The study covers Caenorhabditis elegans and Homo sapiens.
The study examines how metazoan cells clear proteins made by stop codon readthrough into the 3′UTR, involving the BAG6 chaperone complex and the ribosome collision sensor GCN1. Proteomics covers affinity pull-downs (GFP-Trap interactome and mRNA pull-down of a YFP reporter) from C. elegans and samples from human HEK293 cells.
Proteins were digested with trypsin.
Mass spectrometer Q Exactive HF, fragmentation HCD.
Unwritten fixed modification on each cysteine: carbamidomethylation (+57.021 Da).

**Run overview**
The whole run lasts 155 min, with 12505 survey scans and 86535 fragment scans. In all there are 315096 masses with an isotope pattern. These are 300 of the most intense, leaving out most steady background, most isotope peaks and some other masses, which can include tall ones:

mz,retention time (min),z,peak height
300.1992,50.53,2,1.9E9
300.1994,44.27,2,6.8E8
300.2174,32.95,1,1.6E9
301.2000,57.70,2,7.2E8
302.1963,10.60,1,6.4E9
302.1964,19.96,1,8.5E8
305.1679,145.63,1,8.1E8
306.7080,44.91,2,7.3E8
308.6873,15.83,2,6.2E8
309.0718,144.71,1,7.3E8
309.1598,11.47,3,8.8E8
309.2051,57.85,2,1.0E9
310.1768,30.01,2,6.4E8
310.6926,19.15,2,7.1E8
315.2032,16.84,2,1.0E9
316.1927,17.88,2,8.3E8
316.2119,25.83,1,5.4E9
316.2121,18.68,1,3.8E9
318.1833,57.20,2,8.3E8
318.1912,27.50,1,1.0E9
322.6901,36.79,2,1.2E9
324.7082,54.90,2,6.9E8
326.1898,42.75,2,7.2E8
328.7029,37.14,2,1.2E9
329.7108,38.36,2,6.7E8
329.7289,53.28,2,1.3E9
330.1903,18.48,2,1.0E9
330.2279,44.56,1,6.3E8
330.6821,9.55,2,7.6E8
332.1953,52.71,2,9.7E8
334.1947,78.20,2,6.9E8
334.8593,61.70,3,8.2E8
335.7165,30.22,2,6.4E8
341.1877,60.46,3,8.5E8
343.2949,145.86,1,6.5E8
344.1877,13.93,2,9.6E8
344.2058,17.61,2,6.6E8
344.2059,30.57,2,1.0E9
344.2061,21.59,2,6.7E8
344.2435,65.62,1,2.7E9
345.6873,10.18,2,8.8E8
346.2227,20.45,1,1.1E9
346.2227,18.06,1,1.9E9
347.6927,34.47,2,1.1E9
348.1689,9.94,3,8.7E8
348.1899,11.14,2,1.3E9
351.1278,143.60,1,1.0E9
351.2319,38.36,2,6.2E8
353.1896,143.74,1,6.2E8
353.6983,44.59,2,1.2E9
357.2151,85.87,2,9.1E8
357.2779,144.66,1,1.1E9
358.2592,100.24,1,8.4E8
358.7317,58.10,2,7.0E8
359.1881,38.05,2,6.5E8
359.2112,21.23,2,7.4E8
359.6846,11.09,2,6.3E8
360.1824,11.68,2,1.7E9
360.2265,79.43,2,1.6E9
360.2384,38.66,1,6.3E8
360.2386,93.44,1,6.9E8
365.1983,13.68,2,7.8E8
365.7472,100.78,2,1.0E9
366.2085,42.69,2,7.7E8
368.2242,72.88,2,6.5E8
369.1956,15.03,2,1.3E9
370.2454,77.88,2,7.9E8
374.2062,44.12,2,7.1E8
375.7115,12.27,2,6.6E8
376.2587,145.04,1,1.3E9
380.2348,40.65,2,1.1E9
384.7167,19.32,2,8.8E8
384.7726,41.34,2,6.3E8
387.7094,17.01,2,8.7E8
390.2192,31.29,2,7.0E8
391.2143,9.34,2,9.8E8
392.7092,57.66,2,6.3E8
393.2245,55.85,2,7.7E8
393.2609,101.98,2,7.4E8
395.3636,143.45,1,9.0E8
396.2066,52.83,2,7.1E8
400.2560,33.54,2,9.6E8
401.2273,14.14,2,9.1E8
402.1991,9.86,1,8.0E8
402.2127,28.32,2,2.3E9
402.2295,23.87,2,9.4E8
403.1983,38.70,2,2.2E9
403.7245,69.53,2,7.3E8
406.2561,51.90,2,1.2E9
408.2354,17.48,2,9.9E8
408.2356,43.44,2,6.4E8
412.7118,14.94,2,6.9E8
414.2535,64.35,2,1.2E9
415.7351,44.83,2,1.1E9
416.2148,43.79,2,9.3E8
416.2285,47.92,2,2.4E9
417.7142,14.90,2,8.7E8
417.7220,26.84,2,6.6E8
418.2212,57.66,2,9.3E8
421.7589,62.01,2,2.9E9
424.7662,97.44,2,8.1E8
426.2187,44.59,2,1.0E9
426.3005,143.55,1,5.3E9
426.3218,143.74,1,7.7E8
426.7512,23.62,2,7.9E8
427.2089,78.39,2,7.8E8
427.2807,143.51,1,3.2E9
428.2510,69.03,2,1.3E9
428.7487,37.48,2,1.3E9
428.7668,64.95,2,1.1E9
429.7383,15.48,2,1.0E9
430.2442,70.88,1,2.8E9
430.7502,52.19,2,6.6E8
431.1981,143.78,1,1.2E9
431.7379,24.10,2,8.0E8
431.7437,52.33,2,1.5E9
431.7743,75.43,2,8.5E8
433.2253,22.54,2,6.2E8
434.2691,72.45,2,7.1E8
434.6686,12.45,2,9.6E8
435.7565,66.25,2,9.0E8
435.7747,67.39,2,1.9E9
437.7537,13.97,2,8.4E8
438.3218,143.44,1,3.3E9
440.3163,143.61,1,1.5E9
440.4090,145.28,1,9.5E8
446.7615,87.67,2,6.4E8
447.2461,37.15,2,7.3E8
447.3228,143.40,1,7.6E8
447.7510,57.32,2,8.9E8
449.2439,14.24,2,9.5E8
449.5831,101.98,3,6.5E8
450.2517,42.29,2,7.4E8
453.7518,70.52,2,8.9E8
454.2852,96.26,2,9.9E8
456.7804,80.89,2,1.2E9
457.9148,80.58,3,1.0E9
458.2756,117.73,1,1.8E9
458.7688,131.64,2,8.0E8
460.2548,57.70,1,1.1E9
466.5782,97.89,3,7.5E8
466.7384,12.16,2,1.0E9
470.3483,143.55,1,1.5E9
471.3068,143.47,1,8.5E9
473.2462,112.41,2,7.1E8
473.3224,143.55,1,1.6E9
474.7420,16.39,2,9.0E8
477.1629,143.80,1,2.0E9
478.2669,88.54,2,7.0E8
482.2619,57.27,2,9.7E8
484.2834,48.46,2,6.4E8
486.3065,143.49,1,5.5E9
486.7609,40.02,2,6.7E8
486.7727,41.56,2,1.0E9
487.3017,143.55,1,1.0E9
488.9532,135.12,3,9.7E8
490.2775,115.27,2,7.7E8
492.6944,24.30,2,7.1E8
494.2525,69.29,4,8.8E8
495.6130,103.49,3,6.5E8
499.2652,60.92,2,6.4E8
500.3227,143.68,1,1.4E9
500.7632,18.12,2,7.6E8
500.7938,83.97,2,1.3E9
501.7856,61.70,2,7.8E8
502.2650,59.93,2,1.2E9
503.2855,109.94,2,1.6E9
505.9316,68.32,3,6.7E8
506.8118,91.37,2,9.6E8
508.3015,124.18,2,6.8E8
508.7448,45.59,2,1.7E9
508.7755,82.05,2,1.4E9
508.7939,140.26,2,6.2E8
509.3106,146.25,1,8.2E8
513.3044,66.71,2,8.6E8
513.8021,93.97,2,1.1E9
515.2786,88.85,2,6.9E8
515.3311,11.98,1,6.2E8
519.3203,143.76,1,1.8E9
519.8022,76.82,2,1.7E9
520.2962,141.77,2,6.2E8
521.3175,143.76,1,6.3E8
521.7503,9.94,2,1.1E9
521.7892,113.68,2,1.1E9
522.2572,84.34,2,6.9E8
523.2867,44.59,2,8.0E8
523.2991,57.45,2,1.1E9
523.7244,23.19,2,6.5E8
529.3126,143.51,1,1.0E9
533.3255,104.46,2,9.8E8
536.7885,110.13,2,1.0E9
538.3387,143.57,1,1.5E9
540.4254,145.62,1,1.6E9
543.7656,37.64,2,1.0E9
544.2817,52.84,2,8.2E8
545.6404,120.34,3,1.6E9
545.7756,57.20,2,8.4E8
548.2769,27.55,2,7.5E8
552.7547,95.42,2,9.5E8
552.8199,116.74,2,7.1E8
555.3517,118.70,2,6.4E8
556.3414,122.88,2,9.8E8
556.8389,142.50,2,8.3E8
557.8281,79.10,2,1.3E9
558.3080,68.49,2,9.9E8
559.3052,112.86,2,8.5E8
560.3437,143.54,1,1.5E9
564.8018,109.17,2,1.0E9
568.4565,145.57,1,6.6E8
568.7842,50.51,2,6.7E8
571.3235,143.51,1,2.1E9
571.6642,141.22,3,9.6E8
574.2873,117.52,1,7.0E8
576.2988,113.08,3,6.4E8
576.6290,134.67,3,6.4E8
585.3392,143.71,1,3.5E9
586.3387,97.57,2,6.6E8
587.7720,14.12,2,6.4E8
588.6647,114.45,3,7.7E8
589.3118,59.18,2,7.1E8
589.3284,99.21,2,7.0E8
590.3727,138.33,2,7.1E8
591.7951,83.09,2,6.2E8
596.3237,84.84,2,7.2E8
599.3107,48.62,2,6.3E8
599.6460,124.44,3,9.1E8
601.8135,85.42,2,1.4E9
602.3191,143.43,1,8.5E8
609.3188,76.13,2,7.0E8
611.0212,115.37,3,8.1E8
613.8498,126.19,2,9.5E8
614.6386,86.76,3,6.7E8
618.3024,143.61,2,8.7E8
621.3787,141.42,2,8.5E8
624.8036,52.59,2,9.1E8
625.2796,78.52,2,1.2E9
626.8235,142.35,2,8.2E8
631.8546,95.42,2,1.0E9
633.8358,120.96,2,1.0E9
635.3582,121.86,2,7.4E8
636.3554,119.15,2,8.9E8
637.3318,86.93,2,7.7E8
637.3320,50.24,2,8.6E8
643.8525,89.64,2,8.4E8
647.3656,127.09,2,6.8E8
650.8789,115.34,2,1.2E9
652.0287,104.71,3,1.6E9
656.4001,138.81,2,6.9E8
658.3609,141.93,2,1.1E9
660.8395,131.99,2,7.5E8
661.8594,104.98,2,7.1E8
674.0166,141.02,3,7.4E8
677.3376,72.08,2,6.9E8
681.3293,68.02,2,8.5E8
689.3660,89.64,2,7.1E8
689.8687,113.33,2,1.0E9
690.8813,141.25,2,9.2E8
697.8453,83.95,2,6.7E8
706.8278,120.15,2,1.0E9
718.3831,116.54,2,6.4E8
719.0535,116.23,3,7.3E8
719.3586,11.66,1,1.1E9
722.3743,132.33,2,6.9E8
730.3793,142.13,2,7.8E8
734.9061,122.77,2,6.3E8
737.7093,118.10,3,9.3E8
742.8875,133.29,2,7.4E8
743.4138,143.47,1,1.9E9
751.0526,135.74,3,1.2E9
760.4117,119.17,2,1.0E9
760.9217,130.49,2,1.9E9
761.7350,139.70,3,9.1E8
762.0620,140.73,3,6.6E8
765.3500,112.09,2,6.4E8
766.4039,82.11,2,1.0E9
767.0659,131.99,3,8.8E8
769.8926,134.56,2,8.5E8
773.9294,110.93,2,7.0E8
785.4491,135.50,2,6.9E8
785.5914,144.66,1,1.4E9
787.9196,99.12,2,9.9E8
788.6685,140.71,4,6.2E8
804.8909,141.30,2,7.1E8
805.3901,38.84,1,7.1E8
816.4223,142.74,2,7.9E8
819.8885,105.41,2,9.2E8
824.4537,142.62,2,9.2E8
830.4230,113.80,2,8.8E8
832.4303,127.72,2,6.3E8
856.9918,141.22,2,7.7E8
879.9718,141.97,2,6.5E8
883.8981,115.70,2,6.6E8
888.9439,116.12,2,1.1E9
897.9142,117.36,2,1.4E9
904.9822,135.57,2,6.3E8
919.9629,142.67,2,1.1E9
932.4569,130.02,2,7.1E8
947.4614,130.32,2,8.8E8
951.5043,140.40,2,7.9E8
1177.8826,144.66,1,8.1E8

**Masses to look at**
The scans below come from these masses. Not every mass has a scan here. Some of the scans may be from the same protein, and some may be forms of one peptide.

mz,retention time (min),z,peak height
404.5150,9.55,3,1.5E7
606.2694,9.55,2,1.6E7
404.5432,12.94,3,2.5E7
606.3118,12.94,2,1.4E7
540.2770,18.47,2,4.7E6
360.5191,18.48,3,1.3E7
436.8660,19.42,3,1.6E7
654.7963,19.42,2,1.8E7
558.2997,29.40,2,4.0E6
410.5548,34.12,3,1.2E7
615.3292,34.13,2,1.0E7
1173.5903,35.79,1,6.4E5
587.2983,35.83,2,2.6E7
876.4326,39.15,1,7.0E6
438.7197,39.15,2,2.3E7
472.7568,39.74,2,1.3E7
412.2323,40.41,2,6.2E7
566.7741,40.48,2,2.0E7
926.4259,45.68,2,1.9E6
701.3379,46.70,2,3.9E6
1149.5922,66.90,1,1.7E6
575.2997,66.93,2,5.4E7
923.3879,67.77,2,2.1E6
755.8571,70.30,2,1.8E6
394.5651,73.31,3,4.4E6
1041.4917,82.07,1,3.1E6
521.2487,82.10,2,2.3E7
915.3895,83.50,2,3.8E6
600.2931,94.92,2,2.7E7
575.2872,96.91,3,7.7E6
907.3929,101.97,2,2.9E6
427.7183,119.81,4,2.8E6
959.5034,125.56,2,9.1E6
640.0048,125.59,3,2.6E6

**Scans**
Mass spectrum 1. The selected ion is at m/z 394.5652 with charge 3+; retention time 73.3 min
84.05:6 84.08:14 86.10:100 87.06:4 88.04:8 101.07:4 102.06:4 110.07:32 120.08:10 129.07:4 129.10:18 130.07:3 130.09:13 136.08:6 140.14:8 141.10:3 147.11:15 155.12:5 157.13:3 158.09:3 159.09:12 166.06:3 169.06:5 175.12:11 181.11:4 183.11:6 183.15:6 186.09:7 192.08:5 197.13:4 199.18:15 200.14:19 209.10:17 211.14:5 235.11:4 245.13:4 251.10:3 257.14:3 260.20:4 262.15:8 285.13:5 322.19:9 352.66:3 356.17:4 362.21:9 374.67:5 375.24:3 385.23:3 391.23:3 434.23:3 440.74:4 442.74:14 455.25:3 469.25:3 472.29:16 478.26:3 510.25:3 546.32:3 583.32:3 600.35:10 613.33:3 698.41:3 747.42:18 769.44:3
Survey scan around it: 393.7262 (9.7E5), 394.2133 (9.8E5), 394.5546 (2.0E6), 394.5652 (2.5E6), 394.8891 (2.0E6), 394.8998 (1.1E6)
Marked peaks:
y1+: 175.12
y2+: 262.15
y3+: 375.24
y4+: 472.29
y5+: 600.35
y6+: 747.42
y7++: 442.74
y8++: 478.26
y1-NH3+: 158.09
y2-NH3+: 245.13
y5-NH3+: 583.32
y7-NH3++: 434.23
y8-H2O++: 469.25
a2+: 199.18
internal AH-CO: 181.11
internal PI-CO: 183.15
internal AH: 209.10
internal PI: 211.14
internal HF-CO: 257.14
internal HF: 285.13
internal LAH: 322.19
internal AHF: 356.17
imm Q-NH3: 84.05
imm L/I: 86.10
imm Q: 101.07
imm H: 110.07
imm F: 120.08
Plausible peptides:
1. ILAHFQPISR [secure, 99%]
Protein: EF-hand domain-containing protein (chpf-1, Q23643)

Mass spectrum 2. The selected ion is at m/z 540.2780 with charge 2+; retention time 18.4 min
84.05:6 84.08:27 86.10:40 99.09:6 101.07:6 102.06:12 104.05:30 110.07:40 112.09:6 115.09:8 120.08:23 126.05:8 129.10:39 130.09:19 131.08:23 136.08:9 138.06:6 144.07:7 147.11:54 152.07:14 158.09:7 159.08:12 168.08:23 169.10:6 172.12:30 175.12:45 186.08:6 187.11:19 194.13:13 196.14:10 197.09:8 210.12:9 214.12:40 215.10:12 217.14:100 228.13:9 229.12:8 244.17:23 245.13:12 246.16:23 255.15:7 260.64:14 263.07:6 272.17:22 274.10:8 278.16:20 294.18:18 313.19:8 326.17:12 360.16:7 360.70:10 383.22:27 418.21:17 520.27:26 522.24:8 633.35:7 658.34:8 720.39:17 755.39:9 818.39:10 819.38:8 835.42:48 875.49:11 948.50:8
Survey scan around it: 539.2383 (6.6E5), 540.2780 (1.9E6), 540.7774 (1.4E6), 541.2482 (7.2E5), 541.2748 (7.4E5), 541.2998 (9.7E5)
Marked peaks:
y1+: 175.12
y2+: 246.16
y3+: 383.22
y4+: 520.27
y4++: 260.64
y5+: 633.35
y6+: 720.39
y6++: 360.70
y7+: 835.42
y7++: 418.21
y8+: 948.50
b2+: 245.13
b3+: 360.16
y1-NH3+: 158.09
y7-NH3+: 818.39
a2+: 217.14
internal ID: 229.12
imm L/I: 86.10
imm M: 104.05
imm H: 110.07
imm R-NH3: 112.09
Plausible peptides:
1. MIDSLHHAR [secure, 99%]
Protein: Intermediate filament protein ifa-4 (ifa-4, P90900)

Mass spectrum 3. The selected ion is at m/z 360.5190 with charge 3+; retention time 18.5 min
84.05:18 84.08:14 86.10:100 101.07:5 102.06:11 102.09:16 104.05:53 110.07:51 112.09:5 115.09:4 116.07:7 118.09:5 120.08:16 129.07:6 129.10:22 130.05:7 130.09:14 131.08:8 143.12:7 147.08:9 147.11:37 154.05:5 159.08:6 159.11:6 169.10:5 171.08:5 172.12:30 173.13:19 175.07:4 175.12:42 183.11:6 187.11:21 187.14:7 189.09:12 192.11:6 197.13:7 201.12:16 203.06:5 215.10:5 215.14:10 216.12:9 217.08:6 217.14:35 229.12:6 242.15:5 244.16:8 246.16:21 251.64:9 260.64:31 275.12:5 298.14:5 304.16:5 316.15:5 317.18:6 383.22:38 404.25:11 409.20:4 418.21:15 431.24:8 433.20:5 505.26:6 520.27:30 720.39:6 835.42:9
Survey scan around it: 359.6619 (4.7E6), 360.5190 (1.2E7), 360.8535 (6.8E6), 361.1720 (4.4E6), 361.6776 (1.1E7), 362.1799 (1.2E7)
The same neutral mass as scan 2, in a different charge state and at about the same time. The peaks in common include that scan's y1+, y2+, y3+, y4+, y4++, y6+, y7+ and y7++.
Marked peaks:
y1+: 175.12
y2+: 246.16
y3+: 383.22
y3++: 192.11
y4+: 520.27
y4++: 260.64
y5++: 317.18
y6+: 720.39
y7+: 835.42
y7++: 418.21
y7-H2O++: 409.20
a2+: 217.14
internal SL-CO: 173.13
internal DS-CO: 175.07
internal SL-H2O: 183.11
internal SL: 201.12
internal DS: 203.06
internal ID: 229.12
internal HH: 275.12
internal IDS-H2O: 298.14
internal IDS: 316.15
imm L/I: 86.10
imm M: 104.05
imm H: 110.07
imm R-NH3: 112.09
Plausible peptides:
1. MIDSLHHAR [secure, 99%]
Protein: Intermediate filament protein ifa-4 (ifa-4, P90900)

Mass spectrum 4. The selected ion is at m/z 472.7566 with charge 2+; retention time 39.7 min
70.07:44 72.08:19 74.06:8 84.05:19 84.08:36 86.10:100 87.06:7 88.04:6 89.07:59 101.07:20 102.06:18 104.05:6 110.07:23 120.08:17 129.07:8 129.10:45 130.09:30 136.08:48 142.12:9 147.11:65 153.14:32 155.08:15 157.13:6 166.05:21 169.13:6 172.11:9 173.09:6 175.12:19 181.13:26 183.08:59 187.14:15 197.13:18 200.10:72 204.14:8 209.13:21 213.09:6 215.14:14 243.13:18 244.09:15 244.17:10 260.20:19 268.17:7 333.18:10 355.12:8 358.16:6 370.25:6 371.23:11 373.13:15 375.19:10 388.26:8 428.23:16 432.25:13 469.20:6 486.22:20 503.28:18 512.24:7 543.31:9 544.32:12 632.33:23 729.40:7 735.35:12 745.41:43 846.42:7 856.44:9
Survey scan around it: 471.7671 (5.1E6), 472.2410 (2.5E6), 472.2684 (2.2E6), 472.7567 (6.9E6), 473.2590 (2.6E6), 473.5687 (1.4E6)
Marked peaks:
y1+: 147.11
y2+: 260.20
y3+: 388.26
y4+: 503.28
y5+: 632.33
y6+: 745.41
b2+: 200.10
y1-H2O+: 129.10
y1-NH3+: 130.09
y3-H2O+: 370.25
y3-NH3+: 371.23
y7-NH3+: 856.44
y7-H2O++: 428.23
b2-NH3+: 183.08
a2+: 172.11
internal EDQ-H2O: 355.12
internal LED: 358.16
internal EDQ: 373.13
internal QLED: 486.22
imm E-H2O: 84.05
imm K-NH3: 84.08
imm L/I: 86.10
imm D: 88.04
imm Q: 101.07
imm E: 102.06
Plausible peptides:
1. AQLEDQIK [secure, 99%]
Protein: Intermediate filament protein ifa-4 (ifa-4, P90900)

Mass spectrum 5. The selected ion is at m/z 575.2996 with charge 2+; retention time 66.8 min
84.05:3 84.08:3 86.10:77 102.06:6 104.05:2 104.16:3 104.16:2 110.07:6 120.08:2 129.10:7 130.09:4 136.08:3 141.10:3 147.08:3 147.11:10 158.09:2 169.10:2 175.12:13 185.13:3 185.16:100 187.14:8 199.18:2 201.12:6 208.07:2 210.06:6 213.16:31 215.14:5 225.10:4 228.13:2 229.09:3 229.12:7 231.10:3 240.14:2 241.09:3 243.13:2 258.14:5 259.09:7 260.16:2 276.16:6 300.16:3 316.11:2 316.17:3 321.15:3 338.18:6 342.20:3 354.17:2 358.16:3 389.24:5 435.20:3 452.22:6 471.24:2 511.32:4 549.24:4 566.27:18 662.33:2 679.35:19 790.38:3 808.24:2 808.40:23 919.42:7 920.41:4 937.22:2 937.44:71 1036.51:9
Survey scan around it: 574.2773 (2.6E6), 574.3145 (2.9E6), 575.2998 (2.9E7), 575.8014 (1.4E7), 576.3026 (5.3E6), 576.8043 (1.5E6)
Marked peaks:
y1+: 175.12
y2+: 338.18
y3+: 452.22
y4+: 566.27
y5+: 679.35
y6+: 808.40
y7+: 937.44
y8+: 1036.51
b2+: 213.16
b3+: 342.20
b4+: 471.24
y1-NH3+: 158.09
y2-NH3+: 321.15
y3-NH3+: 435.20
y4-NH3+: 549.24
y5-NH3+: 662.33
y7-H2O+: 919.42
y7-NH3+: 920.41
a2+: 185.16
internal VE-CO: 201.12
internal EL-CO: 215.14
internal LN: 228.13
internal NN: 229.09
internal VE: 229.12
internal EE-CO: 231.10
internal EL: 243.13
internal EE: 259.09
internal VEE: 358.16
imm E-H2O: 84.05
imm L/I: 86.10
imm E: 102.06
imm Y: 136.08
Plausible peptides:
1. LVEELNNYR [secure, 99%]
Protein: Intermediate filament protein ifa-4 (ifa-4, P90900)

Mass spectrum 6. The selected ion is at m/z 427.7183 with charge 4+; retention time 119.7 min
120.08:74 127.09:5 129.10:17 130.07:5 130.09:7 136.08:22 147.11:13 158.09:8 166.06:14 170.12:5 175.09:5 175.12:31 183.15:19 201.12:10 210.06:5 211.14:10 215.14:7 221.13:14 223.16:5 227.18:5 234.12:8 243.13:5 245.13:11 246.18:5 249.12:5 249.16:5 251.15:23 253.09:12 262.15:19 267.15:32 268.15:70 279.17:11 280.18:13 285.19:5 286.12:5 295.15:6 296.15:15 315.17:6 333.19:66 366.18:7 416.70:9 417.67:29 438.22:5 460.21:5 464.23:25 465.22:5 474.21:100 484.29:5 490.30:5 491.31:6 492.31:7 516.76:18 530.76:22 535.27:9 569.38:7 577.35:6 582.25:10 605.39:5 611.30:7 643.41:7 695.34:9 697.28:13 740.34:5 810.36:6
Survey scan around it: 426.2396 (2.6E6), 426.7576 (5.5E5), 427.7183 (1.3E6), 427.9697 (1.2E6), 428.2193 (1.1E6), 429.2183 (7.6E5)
Marked peaks:
y1+: 175.12
y2+: 262.15
y3+: 333.19
y4+: 464.23
y5+: 535.27
b2+: 251.15
b3+: 366.18
b5+: 582.25
b6+: 695.34
b7++: 416.70
b8++: 474.21
b9++: 530.76
y1-NH3+: 158.09
y2-NH3+: 245.13
a2+: 223.16
Plausible peptides:
1. IHDSEIHDLLAMASR [secure, 99%]
Protein: Intermediate filament protein ifa-4 (ifa-4, P90900)

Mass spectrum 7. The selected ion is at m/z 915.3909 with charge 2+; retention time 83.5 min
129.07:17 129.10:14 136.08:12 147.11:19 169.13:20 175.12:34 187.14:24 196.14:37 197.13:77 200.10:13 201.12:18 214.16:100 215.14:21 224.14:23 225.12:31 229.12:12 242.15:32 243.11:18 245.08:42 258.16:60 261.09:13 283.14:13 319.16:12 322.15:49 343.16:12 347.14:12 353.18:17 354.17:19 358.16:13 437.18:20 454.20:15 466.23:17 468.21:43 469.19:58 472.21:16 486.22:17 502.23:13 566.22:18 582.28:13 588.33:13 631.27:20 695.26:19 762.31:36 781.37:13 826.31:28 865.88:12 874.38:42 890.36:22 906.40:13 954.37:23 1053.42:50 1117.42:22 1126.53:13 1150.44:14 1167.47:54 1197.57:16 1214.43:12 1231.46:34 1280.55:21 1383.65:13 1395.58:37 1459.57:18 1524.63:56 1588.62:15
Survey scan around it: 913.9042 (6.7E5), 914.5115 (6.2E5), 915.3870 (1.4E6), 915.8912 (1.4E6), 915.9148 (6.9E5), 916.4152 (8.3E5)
Marked peaks:
y1+: 175.12
y2+: 322.15
y3+: 437.18
y4+: 566.22
y5+: 695.26
y6+: 826.31
y7+: 954.37
y8+: 1117.42
y9+: 1231.46
y11+: 1459.57
y12+: 1588.62
b2+: 242.15
b4+: 486.22
y2-CH4SO+: 258.16
y4-CH4SO+: 502.23
y5-CH4SO+: 631.27
y6-CH4SO+: 762.31
y7-CH4SO+: 890.36
y8-CH4SO+: 1053.42
y9-CH4SO+: 1167.47
y9-NH3+: 1214.43
y11-CH4SO+: 1395.58
y12-CH4SO+: 1524.63
b2-H2O+: 224.14
b2-NH3+: 225.12
b3-H2O+: 353.18
b3-NH3+: 354.17
b4-H2O+: 468.21
b4-NH3+: 469.19
b5-NH3+: 582.28
a2+: 214.16
internal DL-CO: 201.12
internal DL: 229.12
internal ED: 245.08
internal ME: 261.09
internal DLN: 343.16
internal IED: 358.16
imm Y: 136.08
Plausible peptides:
1. QIEDLNYQMEEDM(+15.99)R [secure, 99%]
Protein: Intermediate filament protein ifa-4 (ifa-4, P90900)

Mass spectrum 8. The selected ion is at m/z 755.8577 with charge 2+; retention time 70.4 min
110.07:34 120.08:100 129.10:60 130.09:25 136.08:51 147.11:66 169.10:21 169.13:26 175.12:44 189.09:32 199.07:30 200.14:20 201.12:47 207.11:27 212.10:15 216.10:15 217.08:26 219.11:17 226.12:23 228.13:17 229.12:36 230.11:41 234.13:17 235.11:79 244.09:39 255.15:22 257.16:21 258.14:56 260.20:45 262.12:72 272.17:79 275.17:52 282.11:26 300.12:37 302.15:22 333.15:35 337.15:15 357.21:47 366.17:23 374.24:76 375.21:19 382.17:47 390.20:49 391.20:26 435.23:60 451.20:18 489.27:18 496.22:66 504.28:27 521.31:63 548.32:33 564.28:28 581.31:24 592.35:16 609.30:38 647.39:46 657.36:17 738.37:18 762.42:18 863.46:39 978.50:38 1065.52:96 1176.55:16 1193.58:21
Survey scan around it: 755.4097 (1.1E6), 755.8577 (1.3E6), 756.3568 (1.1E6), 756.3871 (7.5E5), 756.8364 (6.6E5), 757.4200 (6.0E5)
Marked peaks:
y1+: 175.12
y2+: 272.17
y3+: 435.23
y4+: 548.32
y5+: 647.39
y6+: 762.42
y7+: 863.46
y8+: 978.50
y9+: 1065.52
y10+: 1193.58
b2+: 217.08
y2-NH3+: 255.15
y10-NH3+: 1176.55
b2-H2O+: 199.07
b3-H2O+: 300.12
a2+: 189.09
imm Y: 136.08
Plausible peptides:
1. DTTQSDTDVIYPR [secure, 99%]
Protein: Uncharacterized protein M01A8.1 (M01A8.1, P34530)

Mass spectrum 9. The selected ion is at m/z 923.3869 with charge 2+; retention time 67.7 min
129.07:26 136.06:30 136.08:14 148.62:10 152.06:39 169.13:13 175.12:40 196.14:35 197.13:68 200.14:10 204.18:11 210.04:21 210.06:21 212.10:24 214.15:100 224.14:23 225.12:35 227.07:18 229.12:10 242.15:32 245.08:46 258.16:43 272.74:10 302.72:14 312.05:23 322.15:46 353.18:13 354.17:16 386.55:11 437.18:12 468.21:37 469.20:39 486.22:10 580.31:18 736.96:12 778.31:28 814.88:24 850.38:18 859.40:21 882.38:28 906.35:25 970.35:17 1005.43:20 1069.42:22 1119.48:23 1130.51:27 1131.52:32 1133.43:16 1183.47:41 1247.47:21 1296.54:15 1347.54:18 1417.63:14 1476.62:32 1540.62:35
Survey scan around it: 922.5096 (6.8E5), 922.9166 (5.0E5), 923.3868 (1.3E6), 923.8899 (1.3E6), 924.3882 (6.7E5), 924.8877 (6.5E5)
Against scan 7, this peptide measures about 15.99 Da heavier. The peaks in common include that scan's b2+, b4+, y1+, y2+ and y3+. Shifted by that mass: scan 7's y7+ to 970.35, y8+ to 1133.43, y9+ to 1247.47.
Marked peaks:
y1+: 175.12
y2+: 322.15
y3+: 437.18
y7+: 970.35
y8+: 1133.43
y9+: 1247.47
b2+: 242.15
b4+: 486.22
y2-CH4SO+: 258.16
y6-CH4SO+: 778.31
y9-CH4SO+: 1183.47
y12-CH4SO+: 1540.62
b2-H2O+: 224.14
b2-NH3+: 225.12
b3-H2O+: 353.18
b3-NH3+: 354.17
b4-H2O+: 468.21
b4-NH3+: 469.20
b7-NH3+: 859.40
a2+: 214.15
imm Y: 136.08
Plausible peptides:
1. QIEDLNYQM(+15.99)EEDM(+15.99)R [secure, 99%]
Protein: Intermediate filament protein ifa-4 (ifa-4, P90900)

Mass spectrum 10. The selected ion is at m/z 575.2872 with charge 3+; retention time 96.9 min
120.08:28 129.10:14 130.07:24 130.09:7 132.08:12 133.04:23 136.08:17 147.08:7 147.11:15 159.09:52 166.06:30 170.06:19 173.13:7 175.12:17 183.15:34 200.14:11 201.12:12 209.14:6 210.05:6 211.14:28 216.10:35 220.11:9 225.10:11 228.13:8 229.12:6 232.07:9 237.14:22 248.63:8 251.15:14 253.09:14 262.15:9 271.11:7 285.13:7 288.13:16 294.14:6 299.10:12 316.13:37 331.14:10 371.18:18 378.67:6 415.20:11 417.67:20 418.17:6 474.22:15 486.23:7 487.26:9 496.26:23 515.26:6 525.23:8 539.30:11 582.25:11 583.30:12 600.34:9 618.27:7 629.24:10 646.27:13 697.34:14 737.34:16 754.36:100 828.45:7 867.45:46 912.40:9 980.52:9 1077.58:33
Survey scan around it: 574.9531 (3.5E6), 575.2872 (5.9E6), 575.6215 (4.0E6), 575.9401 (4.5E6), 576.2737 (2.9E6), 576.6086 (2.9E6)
Marked peaks:
y1+: 175.12
y2+: 262.15
y4+: 496.26
y4++: 248.63
y5+: 583.30
y6+: 697.34
y7+: 754.36
y8+: 867.45
y9+: 980.52
y10+: 1077.58
y10++: 539.30
b2+: 316.13
b3+: 415.20
b4+: 486.23
b5+: 646.27
y7-NH3+: 737.34
a2+: 288.13
a5+: 618.27
internal PL-CO: 183.15
internal EV-CO: 201.12
internal PL: 211.14
internal EV: 229.12
internal AC: 232.07
internal VAC: 331.14
internal CPL: 371.18
imm C(cam): 133.04
imm W: 159.09
Plausible peptides:
1. WEVACPLIGNSPHSR with an M+1 precursor [probable, 90%]

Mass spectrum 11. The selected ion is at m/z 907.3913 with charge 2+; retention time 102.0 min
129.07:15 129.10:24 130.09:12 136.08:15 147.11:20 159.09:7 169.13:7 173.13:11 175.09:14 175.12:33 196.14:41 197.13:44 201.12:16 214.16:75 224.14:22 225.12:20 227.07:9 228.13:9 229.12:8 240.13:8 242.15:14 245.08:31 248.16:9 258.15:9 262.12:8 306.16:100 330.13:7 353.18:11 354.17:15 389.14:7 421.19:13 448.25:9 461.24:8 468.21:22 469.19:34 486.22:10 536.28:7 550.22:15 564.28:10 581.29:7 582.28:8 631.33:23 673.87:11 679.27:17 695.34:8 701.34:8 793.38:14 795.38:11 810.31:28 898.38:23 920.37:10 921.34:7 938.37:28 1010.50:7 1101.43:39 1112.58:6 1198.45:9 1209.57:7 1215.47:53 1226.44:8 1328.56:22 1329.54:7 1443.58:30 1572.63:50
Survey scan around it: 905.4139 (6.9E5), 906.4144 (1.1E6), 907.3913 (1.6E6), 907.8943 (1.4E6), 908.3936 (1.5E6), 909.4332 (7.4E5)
Relative to scan 7, the neutral mass is about 16.00 Da lighter. Shared peaks include scan 7's b2+, b4+ and y1+. Moved by the same mass: scan 7's y2+ to 306.16, y3+ to 421.19, y5+ to 679.27, y6+ to 810.31, y7+ to 938.37.
Marked peaks:
y1+: 175.12
y2+: 306.16
y3+: 421.19
y5+: 679.27
y6+: 810.31
y7+: 938.37
y8+: 1101.43
y9+: 1215.47
y10+: 1328.56
y11+: 1443.58
y12+: 1572.63
b2+: 242.15
b4+: 486.22
y7-NH3+: 921.34
y9-NH3+: 1198.45
b2-H2O+: 224.14
b2-NH3+: 225.12
b3-H2O+: 353.18
b3-NH3+: 354.17
b4-H2O+: 468.21
b4-NH3+: 469.19
b5-H2O+: 581.29
b5-NH3+: 582.28
b6-H2O+: 695.34
a2+: 214.16
prec-H2O++: 898.38
internal DL-CO: 201.12
internal ED-H2O: 227.07
internal LN: 228.13
internal DL: 229.12
internal ED: 245.08
imm Y: 136.08
Plausible peptides:
1. QIEDLNYQMEEDMR [secure, 99%]
Protein: Intermediate filament protein ifa-4 (ifa-4, P90900)

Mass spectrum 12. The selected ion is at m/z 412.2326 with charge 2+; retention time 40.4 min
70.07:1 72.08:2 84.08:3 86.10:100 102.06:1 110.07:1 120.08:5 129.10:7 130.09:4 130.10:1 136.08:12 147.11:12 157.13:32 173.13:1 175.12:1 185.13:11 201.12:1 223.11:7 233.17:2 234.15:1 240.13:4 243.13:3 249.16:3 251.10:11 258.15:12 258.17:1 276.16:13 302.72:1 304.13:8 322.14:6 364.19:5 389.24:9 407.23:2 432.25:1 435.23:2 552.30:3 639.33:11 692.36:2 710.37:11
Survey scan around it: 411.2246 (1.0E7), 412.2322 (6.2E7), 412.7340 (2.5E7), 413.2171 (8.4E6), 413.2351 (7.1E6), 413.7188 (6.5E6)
Marked peaks:
y1+: 147.11
y2+: 276.16
y3+: 389.24
y4+: 552.30
y5+: 639.33
y6+: 710.37
b2+: 185.13
b4+: 435.23
y1-H2O+: 129.10
y1-NH3+: 130.09
y2-H2O+: 258.15
y6-H2O+: 692.36
a2+: 157.13
a4+: 407.23
internal SY-CO: 223.11
internal IE: 243.13
internal SY: 251.10
internal ASY-H2O: 304.13
internal ASY: 322.14
internal SYI: 364.19
imm K-NH3: 84.08
imm L/I: 86.10
imm E: 102.06
imm Y: 136.08
Plausible peptides:
1. LASYIEK [favoured, 75%]
2. LASYLEK [outside chance, 20%]
I/L variants: identical fragment masses.
Protein: Intermediate filament protein ifa-4 (ifa-4, P90900) (or a close relative)

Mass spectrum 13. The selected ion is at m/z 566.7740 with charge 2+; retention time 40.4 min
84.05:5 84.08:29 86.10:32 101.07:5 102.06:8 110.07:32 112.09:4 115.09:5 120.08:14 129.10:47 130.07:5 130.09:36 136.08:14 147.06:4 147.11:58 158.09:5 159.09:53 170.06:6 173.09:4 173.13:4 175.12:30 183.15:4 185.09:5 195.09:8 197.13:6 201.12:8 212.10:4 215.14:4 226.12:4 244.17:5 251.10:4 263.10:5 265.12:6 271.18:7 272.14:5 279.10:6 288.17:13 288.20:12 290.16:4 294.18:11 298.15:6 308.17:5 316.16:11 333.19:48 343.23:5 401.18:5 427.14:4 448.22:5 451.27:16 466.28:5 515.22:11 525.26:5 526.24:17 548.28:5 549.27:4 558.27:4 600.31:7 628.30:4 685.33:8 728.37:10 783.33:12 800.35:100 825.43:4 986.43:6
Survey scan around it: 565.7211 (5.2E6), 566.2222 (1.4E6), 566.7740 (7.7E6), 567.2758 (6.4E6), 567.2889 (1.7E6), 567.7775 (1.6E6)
Marked peaks:
y1+: 147.11
y2+: 333.19
y3+: 448.22
b2+: 272.14
b3+: 401.18
b4+: 515.22
b5+: 628.30
b6+: 685.33
b7+: 800.35
b8+: 986.43
y1-H2O+: 129.10
y1-NH3+: 130.09
y2-NH3+: 316.16
y5-H2O+: 600.31
b7-NH3+: 783.33
imm E-H2O: 84.05
imm K-NH3: 84.08
imm L/I: 86.10
imm E: 102.06
imm R-NH3: 112.09
imm W: 159.09
Plausible peptides:
1. RDENIGDWK [secure, 99%]
Protein: Intermediate filament protein ifa-4 (ifa-4, P90900)

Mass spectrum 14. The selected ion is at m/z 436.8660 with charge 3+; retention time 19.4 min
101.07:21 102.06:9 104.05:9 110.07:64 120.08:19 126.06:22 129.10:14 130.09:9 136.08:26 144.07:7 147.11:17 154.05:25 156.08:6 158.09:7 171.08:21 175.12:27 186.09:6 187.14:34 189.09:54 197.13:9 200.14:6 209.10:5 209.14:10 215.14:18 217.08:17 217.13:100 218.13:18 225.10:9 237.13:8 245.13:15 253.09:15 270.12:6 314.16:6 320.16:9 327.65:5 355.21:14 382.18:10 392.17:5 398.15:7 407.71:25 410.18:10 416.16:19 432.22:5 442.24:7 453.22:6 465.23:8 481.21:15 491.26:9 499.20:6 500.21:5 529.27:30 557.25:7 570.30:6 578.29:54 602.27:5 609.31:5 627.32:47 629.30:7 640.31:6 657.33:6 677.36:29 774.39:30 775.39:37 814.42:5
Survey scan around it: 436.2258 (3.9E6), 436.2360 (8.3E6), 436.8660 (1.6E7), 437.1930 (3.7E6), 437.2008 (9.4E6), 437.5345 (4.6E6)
Marked peaks:
y1+: 175.12
y4+: 491.26
y5+: 578.29
y6+: 677.36
y7+: 814.42
y7++: 407.71
y8++: 465.23
b2+: 217.08
y1-NH3+: 158.09
y10-H2O++: 602.27
a2+: 189.09
internal YDH: 416.16
imm E: 102.06
imm H: 110.07
imm Y: 136.08
Plausible peptides:
1. SEYDHVSNTTR [secure, 99%]
Protein: Intermediate filament protein ifa-4 (ifa-4, P90900)

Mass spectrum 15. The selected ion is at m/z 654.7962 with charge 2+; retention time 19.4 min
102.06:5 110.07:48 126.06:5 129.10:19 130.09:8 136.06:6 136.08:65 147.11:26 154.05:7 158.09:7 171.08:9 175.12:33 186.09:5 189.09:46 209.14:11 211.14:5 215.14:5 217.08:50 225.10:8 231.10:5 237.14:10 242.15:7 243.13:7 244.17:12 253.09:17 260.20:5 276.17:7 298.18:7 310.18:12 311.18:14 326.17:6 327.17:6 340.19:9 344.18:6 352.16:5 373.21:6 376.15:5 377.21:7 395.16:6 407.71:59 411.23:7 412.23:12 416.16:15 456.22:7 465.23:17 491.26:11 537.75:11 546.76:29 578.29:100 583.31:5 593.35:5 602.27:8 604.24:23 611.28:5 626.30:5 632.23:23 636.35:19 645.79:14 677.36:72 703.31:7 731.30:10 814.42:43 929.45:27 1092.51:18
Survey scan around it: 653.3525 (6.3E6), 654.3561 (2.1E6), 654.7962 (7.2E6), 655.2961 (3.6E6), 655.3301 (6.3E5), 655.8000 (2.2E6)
Same neutral mass as scan 14, at another charge and at about the same time. The peaks in common include that scan's b2+, y1+, y4+, y5+, y6+, y7+, y7++ and y8++.
Marked peaks:
y1+: 175.12
y2+: 276.17
y3+: 377.21
y4+: 491.26
y5+: 578.29
y6+: 677.36
y7+: 814.42
y7++: 407.71
y8+: 929.45
y8++: 465.23
y9+: 1092.51
y9++: 546.76
y10++: 611.28
b2+: 217.08
b5+: 632.23
b6+: 731.30
y1-NH3+: 158.09
y8-H2O++: 456.22
y9-H2O++: 537.75
y10-H2O++: 602.27
a2+: 189.09
a5+: 604.24
a6+: 703.31
prec-H2O++: 645.79
internal HV-CO: 209.14
internal DH-CO: 225.10
internal HV: 237.14
internal DH: 253.09
internal DHV: 352.16
internal YDH: 416.16
imm E: 102.06
imm H: 110.07
imm Y: 136.08
Plausible peptides:
1. SEYDHVSNTTR [secure, 99%]
Protein: Intermediate filament protein ifa-4 (ifa-4, P90900)

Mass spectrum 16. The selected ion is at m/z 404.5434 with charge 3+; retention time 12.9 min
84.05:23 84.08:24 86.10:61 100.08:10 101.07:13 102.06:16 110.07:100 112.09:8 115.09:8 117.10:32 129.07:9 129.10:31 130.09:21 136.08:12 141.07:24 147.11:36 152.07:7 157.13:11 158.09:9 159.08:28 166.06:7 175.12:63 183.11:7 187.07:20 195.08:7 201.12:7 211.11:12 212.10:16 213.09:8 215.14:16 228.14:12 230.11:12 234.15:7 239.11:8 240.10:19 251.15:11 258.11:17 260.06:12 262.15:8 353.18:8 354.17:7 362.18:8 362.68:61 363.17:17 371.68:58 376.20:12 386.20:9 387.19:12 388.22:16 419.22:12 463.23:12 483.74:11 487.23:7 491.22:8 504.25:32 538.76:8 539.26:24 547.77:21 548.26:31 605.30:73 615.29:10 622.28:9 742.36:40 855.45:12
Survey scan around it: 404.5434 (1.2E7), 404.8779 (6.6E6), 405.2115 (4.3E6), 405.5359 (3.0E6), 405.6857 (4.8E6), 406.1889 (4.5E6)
Marked peaks:
y1+: 175.12
y2+: 262.15
y3+: 376.20
y4+: 504.25
y5+: 605.30
y6+: 742.36
y6++: 371.68
y7+: 855.45
b2+: 228.14
y1-NH3+: 158.09
y4-NH3+: 487.23
y6-H2O++: 362.68
y6-NH3++: 363.17
y7-H2O++: 419.22
y8-H2O++: 483.74
y9-H2O++: 547.77
y9-NH3++: 548.26
b2-NH3+: 211.11
internal TQ-H2O: 212.10
internal TQ: 230.11
internal HT: 239.11
internal QE-H2O: 240.10
internal IH: 251.15
internal QE: 258.11
imm E-H2O: 84.05
imm L/I: 86.10
imm Q: 101.07
imm E: 102.06
imm H: 110.07
imm R-NH3: 112.09
Plausible peptides:
1. VQEIHTQNSR [secure, 99%]
Protein: Intermediate filament protein ifa-4 (ifa-4, P90900)

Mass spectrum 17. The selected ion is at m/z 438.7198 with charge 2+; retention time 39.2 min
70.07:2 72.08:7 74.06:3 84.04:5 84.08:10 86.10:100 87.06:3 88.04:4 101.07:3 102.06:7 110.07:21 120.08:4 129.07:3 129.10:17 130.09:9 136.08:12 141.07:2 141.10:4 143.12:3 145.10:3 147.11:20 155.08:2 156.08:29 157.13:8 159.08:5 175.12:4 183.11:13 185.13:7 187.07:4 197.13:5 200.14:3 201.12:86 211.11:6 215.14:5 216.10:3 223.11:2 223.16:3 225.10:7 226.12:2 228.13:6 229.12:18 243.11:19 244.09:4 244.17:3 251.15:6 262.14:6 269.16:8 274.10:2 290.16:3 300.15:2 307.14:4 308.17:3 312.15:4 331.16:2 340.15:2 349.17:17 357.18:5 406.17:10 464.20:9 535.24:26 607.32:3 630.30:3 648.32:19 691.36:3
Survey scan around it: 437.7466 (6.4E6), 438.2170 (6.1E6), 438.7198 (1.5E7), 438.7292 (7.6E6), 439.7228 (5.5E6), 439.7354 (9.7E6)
Marked peaks:
y1+: 147.11
y2+: 262.14
y3+: 349.17
y4+: 464.20
y5+: 535.24
y6+: 648.32
b2+: 229.12
y1-H2O+: 129.10
y1-NH3+: 130.09
y3-H2O+: 331.16
b2-H2O+: 211.11
a1+: 88.04
a2+: 201.12
internal IA-CO: 157.13
internal AD-CO: 159.08
internal IA: 185.13
internal AD: 187.07
internal ADS: 274.10
internal IAD: 300.15
imm K-NH3: 84.08
imm L/I: 86.10
Plausible peptides:
1. DLIADSDK [secure, 99%]
Protein: Intermediate filament protein ifa-4 (ifa-4, P90900)

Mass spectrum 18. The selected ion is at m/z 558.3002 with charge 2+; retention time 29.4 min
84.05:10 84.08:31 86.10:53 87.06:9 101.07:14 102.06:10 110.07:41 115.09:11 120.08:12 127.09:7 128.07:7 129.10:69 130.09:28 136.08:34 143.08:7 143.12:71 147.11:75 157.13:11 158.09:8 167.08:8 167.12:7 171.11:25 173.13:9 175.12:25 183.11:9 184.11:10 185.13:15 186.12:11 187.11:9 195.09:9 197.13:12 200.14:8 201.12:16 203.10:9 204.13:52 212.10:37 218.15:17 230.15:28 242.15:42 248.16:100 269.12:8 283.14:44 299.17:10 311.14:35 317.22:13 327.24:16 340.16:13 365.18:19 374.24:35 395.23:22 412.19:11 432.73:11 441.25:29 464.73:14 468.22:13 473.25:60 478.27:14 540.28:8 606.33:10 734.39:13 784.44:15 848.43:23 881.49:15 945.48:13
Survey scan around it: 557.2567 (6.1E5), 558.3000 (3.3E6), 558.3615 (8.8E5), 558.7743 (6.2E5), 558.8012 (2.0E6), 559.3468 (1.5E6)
Marked peaks:
y1+: 147.11
y2+: 218.15
y3+: 365.18
y4+: 478.27
y5+: 606.33
y6+: 734.39
y7+: 848.43
y8+: 945.48
y8++: 473.25
b2+: 171.11
y1-H2O+: 129.10
y1-NH3+: 130.09
y2-H2O+: 200.14
y2-NH3+: 201.12
y8-CH4SO+: 881.49
y8-CH4SO++: 441.25
y8-NH3++: 464.73
a2+: 143.12
internal PNQ: 340.16
internal PNQQ: 468.22
imm Q-NH3: 84.05
imm K-NH3: 84.08
imm L/I: 86.10
imm N: 87.06
imm Q: 101.07
Plausible peptides:
1. AVPNQQIM(+15.99)AK [secure, 99%]
Protein: HTH cro/C1-type domain-containing protein (mbf-1, Q9XTV4)

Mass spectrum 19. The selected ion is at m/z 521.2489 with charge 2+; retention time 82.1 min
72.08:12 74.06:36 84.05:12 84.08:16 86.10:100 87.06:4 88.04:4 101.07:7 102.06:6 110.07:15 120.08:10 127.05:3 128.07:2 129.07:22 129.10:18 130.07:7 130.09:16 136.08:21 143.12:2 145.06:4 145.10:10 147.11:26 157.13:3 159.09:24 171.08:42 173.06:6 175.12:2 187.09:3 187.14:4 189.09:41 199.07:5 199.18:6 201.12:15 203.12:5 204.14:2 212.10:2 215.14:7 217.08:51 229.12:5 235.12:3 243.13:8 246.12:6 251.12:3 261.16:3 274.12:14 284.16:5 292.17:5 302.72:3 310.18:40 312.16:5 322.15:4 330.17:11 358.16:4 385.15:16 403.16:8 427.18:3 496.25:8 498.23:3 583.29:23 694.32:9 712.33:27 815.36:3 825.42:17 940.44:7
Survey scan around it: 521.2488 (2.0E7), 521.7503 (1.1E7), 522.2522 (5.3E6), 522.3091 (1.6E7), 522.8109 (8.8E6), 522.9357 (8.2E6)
Marked peaks:
y1+: 147.11
y2+: 310.18
y3+: 496.25
y4+: 583.29
y5+: 712.33
y6+: 825.42
y7+: 940.44
b2+: 217.08
b3+: 330.17
y1-H2O+: 129.10
y1-NH3+: 130.09
y2-H2O+: 292.17
y5-H2O+: 694.32
b2-H2O+: 199.07
b3-H2O+: 312.16
a1+: 74.06
a2+: 189.09
internal DI-CO: 201.12
internal IE-CO: 215.14
internal DI: 229.12
internal IE: 243.13
internal SW-CO: 246.12
internal SW: 274.12
internal DIE: 358.16
internal ESW-H2O: 385.15
internal ESW: 403.16
imm E-H2O: 84.05
imm K-NH3: 84.08
imm L/I: 86.10
imm D: 88.04
imm E: 102.06
imm Y: 136.08
imm W: 159.09
Plausible peptides:
1. TDIESWYK [secure, 99%]
Protein: Intermediate filament protein ifa-4 (ifa-4, P90900)

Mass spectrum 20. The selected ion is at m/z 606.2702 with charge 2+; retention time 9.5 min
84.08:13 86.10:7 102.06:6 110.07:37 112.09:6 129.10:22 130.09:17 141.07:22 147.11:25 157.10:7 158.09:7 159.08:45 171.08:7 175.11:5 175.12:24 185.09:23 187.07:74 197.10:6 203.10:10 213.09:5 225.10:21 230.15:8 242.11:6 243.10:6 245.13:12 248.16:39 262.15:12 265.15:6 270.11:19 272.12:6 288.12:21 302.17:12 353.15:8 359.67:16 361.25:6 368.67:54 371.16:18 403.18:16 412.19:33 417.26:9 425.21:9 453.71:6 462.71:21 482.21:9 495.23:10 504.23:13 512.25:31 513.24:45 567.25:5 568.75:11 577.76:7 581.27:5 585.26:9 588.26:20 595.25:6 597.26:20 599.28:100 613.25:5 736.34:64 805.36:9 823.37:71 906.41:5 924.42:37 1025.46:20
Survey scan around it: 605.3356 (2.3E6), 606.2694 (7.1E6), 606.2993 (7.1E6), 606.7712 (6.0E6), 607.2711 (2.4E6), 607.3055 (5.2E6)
Marked peaks:
y1+: 175.12
y2+: 262.15
y3+: 425.21
y4+: 512.25
y5+: 599.28
y6+: 736.34
y6++: 368.67
y7+: 823.37
y7++: 412.19
y8+: 924.42
y8++: 462.71
y9+: 1025.46
y9++: 513.24
y10++: 577.76
b2+: 187.07
b3+: 288.12
b6+: 613.25
y1-NH3+: 158.09
y2-NH3+: 245.13
y5-H2O+: 581.27
y6-H2O++: 359.67
y7-H2O+: 805.36
y7-H2O++: 403.18
y8-H2O+: 906.41
y8-H2O++: 453.71
y9-H2O++: 504.23
y10-H2O++: 568.75
b3-H2O+: 270.11
b4-H2O+: 371.16
b6-H2O+: 595.25
a2+: 159.08
a6+: 585.26
prec-H2O++: 597.26
internal TT-CO: 175.11
internal TT-H2O: 185.09
internal SH-CO: 197.10
internal TT: 203.10
internal SH: 225.10
imm E: 102.06
imm H: 110.07
imm R-NH3: 112.09
Plausible peptides:
1. GETTSHSSYSR [secure, 99%]
Protein: Intermediate filament protein ifa-4 (ifa-4, P90900)

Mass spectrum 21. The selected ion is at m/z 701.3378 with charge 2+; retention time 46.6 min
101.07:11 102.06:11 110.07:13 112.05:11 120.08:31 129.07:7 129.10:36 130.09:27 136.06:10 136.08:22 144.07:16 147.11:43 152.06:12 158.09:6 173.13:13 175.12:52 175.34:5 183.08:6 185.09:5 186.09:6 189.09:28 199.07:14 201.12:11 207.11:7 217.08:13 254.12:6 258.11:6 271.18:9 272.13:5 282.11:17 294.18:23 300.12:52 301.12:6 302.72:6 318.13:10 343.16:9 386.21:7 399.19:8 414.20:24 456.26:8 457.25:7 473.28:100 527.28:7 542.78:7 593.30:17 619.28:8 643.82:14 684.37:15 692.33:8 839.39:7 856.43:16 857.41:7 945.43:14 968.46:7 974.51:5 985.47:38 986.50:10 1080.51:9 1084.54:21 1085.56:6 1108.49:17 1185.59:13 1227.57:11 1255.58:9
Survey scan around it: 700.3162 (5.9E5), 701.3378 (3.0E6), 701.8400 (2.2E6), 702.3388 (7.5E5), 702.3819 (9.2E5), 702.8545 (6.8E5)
Marked peaks:
y1+: 147.11
y2+: 294.18
y3+: 457.25
y6+: 856.43
y7+: 985.47
y8+: 1084.54
y8++: 542.78
y9+: 1185.59
y9++: 593.30
y10++: 643.82
b2+: 217.08
b3+: 318.13
b8+: 945.43
b9+: 1108.49
y1-H2O+: 129.10
y1-NH3+: 130.09
y7-NH3+: 968.46
b2-H2O+: 199.07
b3-H2O+: 300.12
b4-H2O+: 399.19
b10-H2O++: 619.28
a2+: 189.09
prec-H2O++: 692.33
internal TV-CO: 173.13
internal TV: 201.12
internal VEN: 343.16
imm E: 102.06
imm F: 120.08
imm Y: 136.08
Plausible peptides:
1. DTTVENREYFK [secure, 99%]
Protein: Intermediate filament protein ifa-4 (ifa-4, P90900)

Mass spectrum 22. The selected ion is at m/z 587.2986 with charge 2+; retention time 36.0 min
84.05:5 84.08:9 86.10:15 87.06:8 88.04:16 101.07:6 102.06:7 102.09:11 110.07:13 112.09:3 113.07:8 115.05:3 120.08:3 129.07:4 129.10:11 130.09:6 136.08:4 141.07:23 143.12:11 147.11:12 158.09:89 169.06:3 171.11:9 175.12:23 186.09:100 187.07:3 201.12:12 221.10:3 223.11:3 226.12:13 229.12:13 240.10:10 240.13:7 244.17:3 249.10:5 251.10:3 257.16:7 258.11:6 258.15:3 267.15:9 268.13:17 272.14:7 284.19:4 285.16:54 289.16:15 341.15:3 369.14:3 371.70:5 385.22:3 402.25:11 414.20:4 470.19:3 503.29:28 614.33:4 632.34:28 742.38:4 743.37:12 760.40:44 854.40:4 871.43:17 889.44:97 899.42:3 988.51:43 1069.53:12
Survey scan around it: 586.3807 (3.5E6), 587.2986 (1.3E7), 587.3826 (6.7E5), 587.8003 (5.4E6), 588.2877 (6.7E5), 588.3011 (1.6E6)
Marked peaks:
y1+: 175.12
y2+: 289.16
y3+: 402.25
y4+: 503.29
y5+: 632.34
y6+: 760.40
y7+: 889.44
y8+: 988.51
b2+: 186.09
b3+: 285.16
b4+: 414.20
y2-NH3+: 272.14
y3-NH3+: 385.22
y5-H2O+: 614.33
y6-H2O+: 742.38
y6-NH3+: 743.37
y6-H2O++: 371.70
y7-H2O+: 871.43
b2-NH3+: 169.06
b3-H2O+: 267.15
b3-NH3+: 268.13
a1+: 87.06
a2+: 158.09
a3+: 257.16
internal AV-CO: 143.12
internal AV: 171.11
internal VE-CO: 201.12
internal VE: 229.12
internal EQ-H2O: 240.10
internal EQ: 258.11
imm E-H2O: 84.05
imm L/I: 86.10
imm Q: 101.07
imm E: 102.06
imm R-NH3: 112.09
Plausible peptides:
1. NAVEQETLNR [secure, 99%]
Protein: Intermediate filament protein ifa-4 (ifa-4, P90900)

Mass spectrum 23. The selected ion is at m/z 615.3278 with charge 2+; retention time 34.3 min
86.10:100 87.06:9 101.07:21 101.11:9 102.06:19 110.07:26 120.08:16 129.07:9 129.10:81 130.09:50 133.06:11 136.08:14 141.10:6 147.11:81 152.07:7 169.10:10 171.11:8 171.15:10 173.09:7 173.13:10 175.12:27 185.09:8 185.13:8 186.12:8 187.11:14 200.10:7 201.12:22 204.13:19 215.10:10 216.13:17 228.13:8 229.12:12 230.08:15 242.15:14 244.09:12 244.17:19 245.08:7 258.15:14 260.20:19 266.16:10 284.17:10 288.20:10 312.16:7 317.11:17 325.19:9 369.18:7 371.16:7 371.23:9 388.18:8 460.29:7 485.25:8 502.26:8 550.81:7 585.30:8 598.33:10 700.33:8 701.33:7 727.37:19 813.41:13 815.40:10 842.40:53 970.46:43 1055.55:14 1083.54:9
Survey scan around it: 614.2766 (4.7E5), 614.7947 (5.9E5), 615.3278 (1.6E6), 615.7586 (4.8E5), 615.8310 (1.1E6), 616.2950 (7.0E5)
Compared with scan 4, this peptide measures about 285.14 Da heavier. Shared peaks include scan 4's y1+ and y2+. Shifted by that mass: scan 4's b2+ to 485.25 (b4+ here).
Marked peaks:
y1+: 147.11
y2+: 260.20
y9++: 550.81
b4+: 485.25
b5+: 598.33
b6+: 727.37
b7+: 842.40
b8+: 970.46
b9+: 1083.54
y1-H2O+: 129.10
y1-NH3+: 130.09
y3-NH3+: 371.23
a1+: 102.06
a9+: 1055.55
imm L/I: 86.10
imm Q: 101.07
imm K: 101.11
Plausible peptides:
1. ERAQLEDQIK [secure, 99%]
Protein: Intermediate filament protein ifa-4 (ifa-4, P90900)

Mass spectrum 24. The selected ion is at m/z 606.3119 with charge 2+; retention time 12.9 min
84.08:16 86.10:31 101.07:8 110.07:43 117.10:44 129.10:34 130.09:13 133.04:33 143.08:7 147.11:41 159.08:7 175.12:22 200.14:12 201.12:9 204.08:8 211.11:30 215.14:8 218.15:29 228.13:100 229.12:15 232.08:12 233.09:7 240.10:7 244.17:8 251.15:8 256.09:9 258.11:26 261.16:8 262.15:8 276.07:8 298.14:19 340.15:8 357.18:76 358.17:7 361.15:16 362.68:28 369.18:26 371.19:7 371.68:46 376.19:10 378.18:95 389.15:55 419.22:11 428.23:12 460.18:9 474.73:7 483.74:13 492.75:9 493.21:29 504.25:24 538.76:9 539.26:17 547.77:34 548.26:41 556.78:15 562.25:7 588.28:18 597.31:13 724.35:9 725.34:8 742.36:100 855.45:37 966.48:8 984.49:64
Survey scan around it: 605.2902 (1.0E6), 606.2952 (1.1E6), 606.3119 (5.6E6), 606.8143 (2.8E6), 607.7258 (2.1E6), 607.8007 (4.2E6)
The same neutral mass as scan 16, at another charge and at about the same time. Recurring here: that scan's b2+, y1+, y3+, y4+, y6+, y6++ and y7+.
Marked peaks:
y1+: 175.12
y3+: 376.19
y4+: 504.25
y6+: 742.36
y6++: 371.68
y7+: 855.45
y7++: 428.23
y8+: 984.49
y8++: 492.75
y9++: 556.78
b2+: 228.13
b3+: 357.18
y6-H2O+: 724.35
y6-NH3+: 725.34
y6-H2O++: 362.68
y7-H2O++: 419.22
y8-H2O+: 966.48
y8-H2O++: 483.74
y9-H2O++: 547.77
y9-NH3++: 548.26
b2-NH3+: 211.11
b3-NH3+: 340.15
a2+: 200.14
prec-H2O++: 597.31
internal QE-H2O: 240.10
internal IH: 251.15
internal QE: 258.11
internal QEI: 371.19
imm L/I: 86.10
imm Q: 101.07
imm H: 110.07
Plausible peptides:
1. VQEIHTQNSR [secure, 99%]
Protein: Intermediate filament protein ifa-4 (ifa-4, P90900)

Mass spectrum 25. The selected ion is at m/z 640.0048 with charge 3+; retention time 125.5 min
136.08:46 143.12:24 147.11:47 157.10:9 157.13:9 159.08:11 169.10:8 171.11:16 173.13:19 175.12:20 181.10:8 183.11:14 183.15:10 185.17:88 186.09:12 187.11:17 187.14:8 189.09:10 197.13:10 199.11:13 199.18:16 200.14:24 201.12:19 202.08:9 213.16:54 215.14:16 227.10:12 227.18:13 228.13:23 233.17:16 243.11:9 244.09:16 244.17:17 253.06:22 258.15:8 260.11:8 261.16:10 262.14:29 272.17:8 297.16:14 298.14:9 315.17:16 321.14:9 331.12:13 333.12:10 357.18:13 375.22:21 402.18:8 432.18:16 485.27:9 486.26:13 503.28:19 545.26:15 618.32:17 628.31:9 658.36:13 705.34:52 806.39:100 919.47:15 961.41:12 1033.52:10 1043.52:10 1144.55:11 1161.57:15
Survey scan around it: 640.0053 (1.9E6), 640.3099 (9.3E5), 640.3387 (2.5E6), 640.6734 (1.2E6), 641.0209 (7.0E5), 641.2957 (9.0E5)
Marked peaks:
y1+: 147.11
y2+: 262.14
y3+: 375.22
y4+: 503.28
y5+: 618.32
y6+: 705.34
y7+: 806.39
y8+: 919.47
y9+: 1033.52
y11+: 1161.57
b2+: 213.16
b6+: 658.36
y4-H2O+: 485.27
y4-NH3+: 486.26
y11-NH3+: 1144.55
a2+: 185.17
internal VG: 157.10
internal AN: 186.09
internal IT-CO: 187.14
internal TS: 189.09
internal IT-H2O: 197.13
internal IL-CO: 199.18
internal LN-CO: 200.14
internal NS: 202.08
internal IT: 215.14
internal IL: 227.18
internal LN: 228.13
internal GAN: 243.11
internal DQ: 244.09
internal LNS-H2O: 297.16
internal LNS: 315.17
internal SDQ: 331.12
internal NSM: 333.12
internal DQL: 357.18
Plausible peptides:
1. VILNSMVGANITSDQLDK [secure, 99%]
Protein: EF-hand domain-containing protein (chpf-1, Q23643)

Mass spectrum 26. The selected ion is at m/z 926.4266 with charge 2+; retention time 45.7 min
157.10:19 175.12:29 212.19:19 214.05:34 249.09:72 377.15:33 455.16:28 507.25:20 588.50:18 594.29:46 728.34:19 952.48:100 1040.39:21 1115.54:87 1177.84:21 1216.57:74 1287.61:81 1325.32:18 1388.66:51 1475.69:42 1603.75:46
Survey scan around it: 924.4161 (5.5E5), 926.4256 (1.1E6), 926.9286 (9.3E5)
Marked peaks:
y1+: 175.12
y5+: 507.25
y6+: 594.29
y10+: 952.48
y11+: 1115.54
y12+: 1216.57
y13+: 1287.61
y14+: 1388.66
y15+: 1475.69
y16+: 1603.75
b2+: 249.09
b3+: 377.15
Plausible peptides:
1. TM(+15.99)QSTATYGSTISSGTSR [secure, 99%]
Protein: Intermediate filament protein ifa-4 (ifa-4, P90900)

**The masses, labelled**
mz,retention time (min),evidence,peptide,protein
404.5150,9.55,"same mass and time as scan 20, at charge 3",GETTSHSSYSR,ifa-4
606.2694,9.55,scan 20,GETTSHSSYSR,ifa-4
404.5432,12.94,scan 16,VQEIHTQNSR,ifa-4
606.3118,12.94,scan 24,VQEIHTQNSR,ifa-4
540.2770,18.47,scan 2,MIDSLHHAR,ifa-4
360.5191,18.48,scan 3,MIDSLHHAR,ifa-4
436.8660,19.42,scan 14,SEYDHVSNTTR,ifa-4
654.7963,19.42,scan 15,SEYDHVSNTTR,ifa-4
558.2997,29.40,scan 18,AVPNQQIM(+15.99)AK,mbf-1
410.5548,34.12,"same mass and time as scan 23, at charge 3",ERAQLEDQIK,ifa-4
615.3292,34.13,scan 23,ERAQLEDQIK,ifa-4
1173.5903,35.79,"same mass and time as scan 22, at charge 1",NAVEQETLNR,ifa-4
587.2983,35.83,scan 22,NAVEQETLNR,ifa-4
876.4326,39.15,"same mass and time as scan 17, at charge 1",DLIADSDK,ifa-4
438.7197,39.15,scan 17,DLIADSDK,ifa-4
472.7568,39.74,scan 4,AQLEDQIK,ifa-4
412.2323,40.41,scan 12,LASYIEK (I or L uncertain),ifa-4 (or a close relative)
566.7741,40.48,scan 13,RDENIGDWK,ifa-4
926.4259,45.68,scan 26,TM(+15.99)QSTATYGSTISSGTSR,ifa-4
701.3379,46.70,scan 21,DTTVENREYFK,ifa-4
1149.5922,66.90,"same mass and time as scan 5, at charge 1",LVEELNNYR,ifa-4
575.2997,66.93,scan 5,LVEELNNYR,ifa-4
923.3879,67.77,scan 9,QIEDLNYQM(+15.99)EEDM(+15.99)R,ifa-4
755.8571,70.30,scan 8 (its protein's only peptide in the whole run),DTTQSDTDVIYPR,M01A8.1 (rests on one peptide)
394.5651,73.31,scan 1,ILAHFQPISR,chpf-1
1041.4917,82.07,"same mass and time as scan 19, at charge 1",TDIESWYK,ifa-4
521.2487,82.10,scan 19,TDIESWYK,ifa-4
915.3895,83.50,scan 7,QIEDLNYQMEEDM(+15.99)R,ifa-4
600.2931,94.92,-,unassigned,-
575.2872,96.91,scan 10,WEVACPLIGNSPHSR with an M+1 precursor,-
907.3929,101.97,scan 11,QIEDLNYQMEEDMR,ifa-4
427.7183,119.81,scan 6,IHDSEIHDLLAMASR,ifa-4
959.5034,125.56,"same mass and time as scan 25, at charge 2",VILNSMVGANITSDQLDK,chpf-1
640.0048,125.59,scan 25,VILNSMVGANITSDQLDK,chpf-1

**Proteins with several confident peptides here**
- Scans 1 and 25: 2 peptides of EF-hand domain-containing protein (chpf-1, Q23643). These scans cover residues 93-102 and 137-154 of its 195 residues.
- Scans 2, 3, 4, 5, 6, 7, 9, 11, 12, 13, 14, 15, 16, 17, 19, 20, 21, 22, 23, 24 and 26: 16 peptides of Intermediate filament protein ifa-4 (ifa-4, P90900). These scans cover residues 19-36, 81-87, 129-146, 148-156, 211-229, 249-274, 286-304, 307-316, 355-368, 452-462 and 488-496 of its 575 residues. 1 of the peptides could also come from a close relative.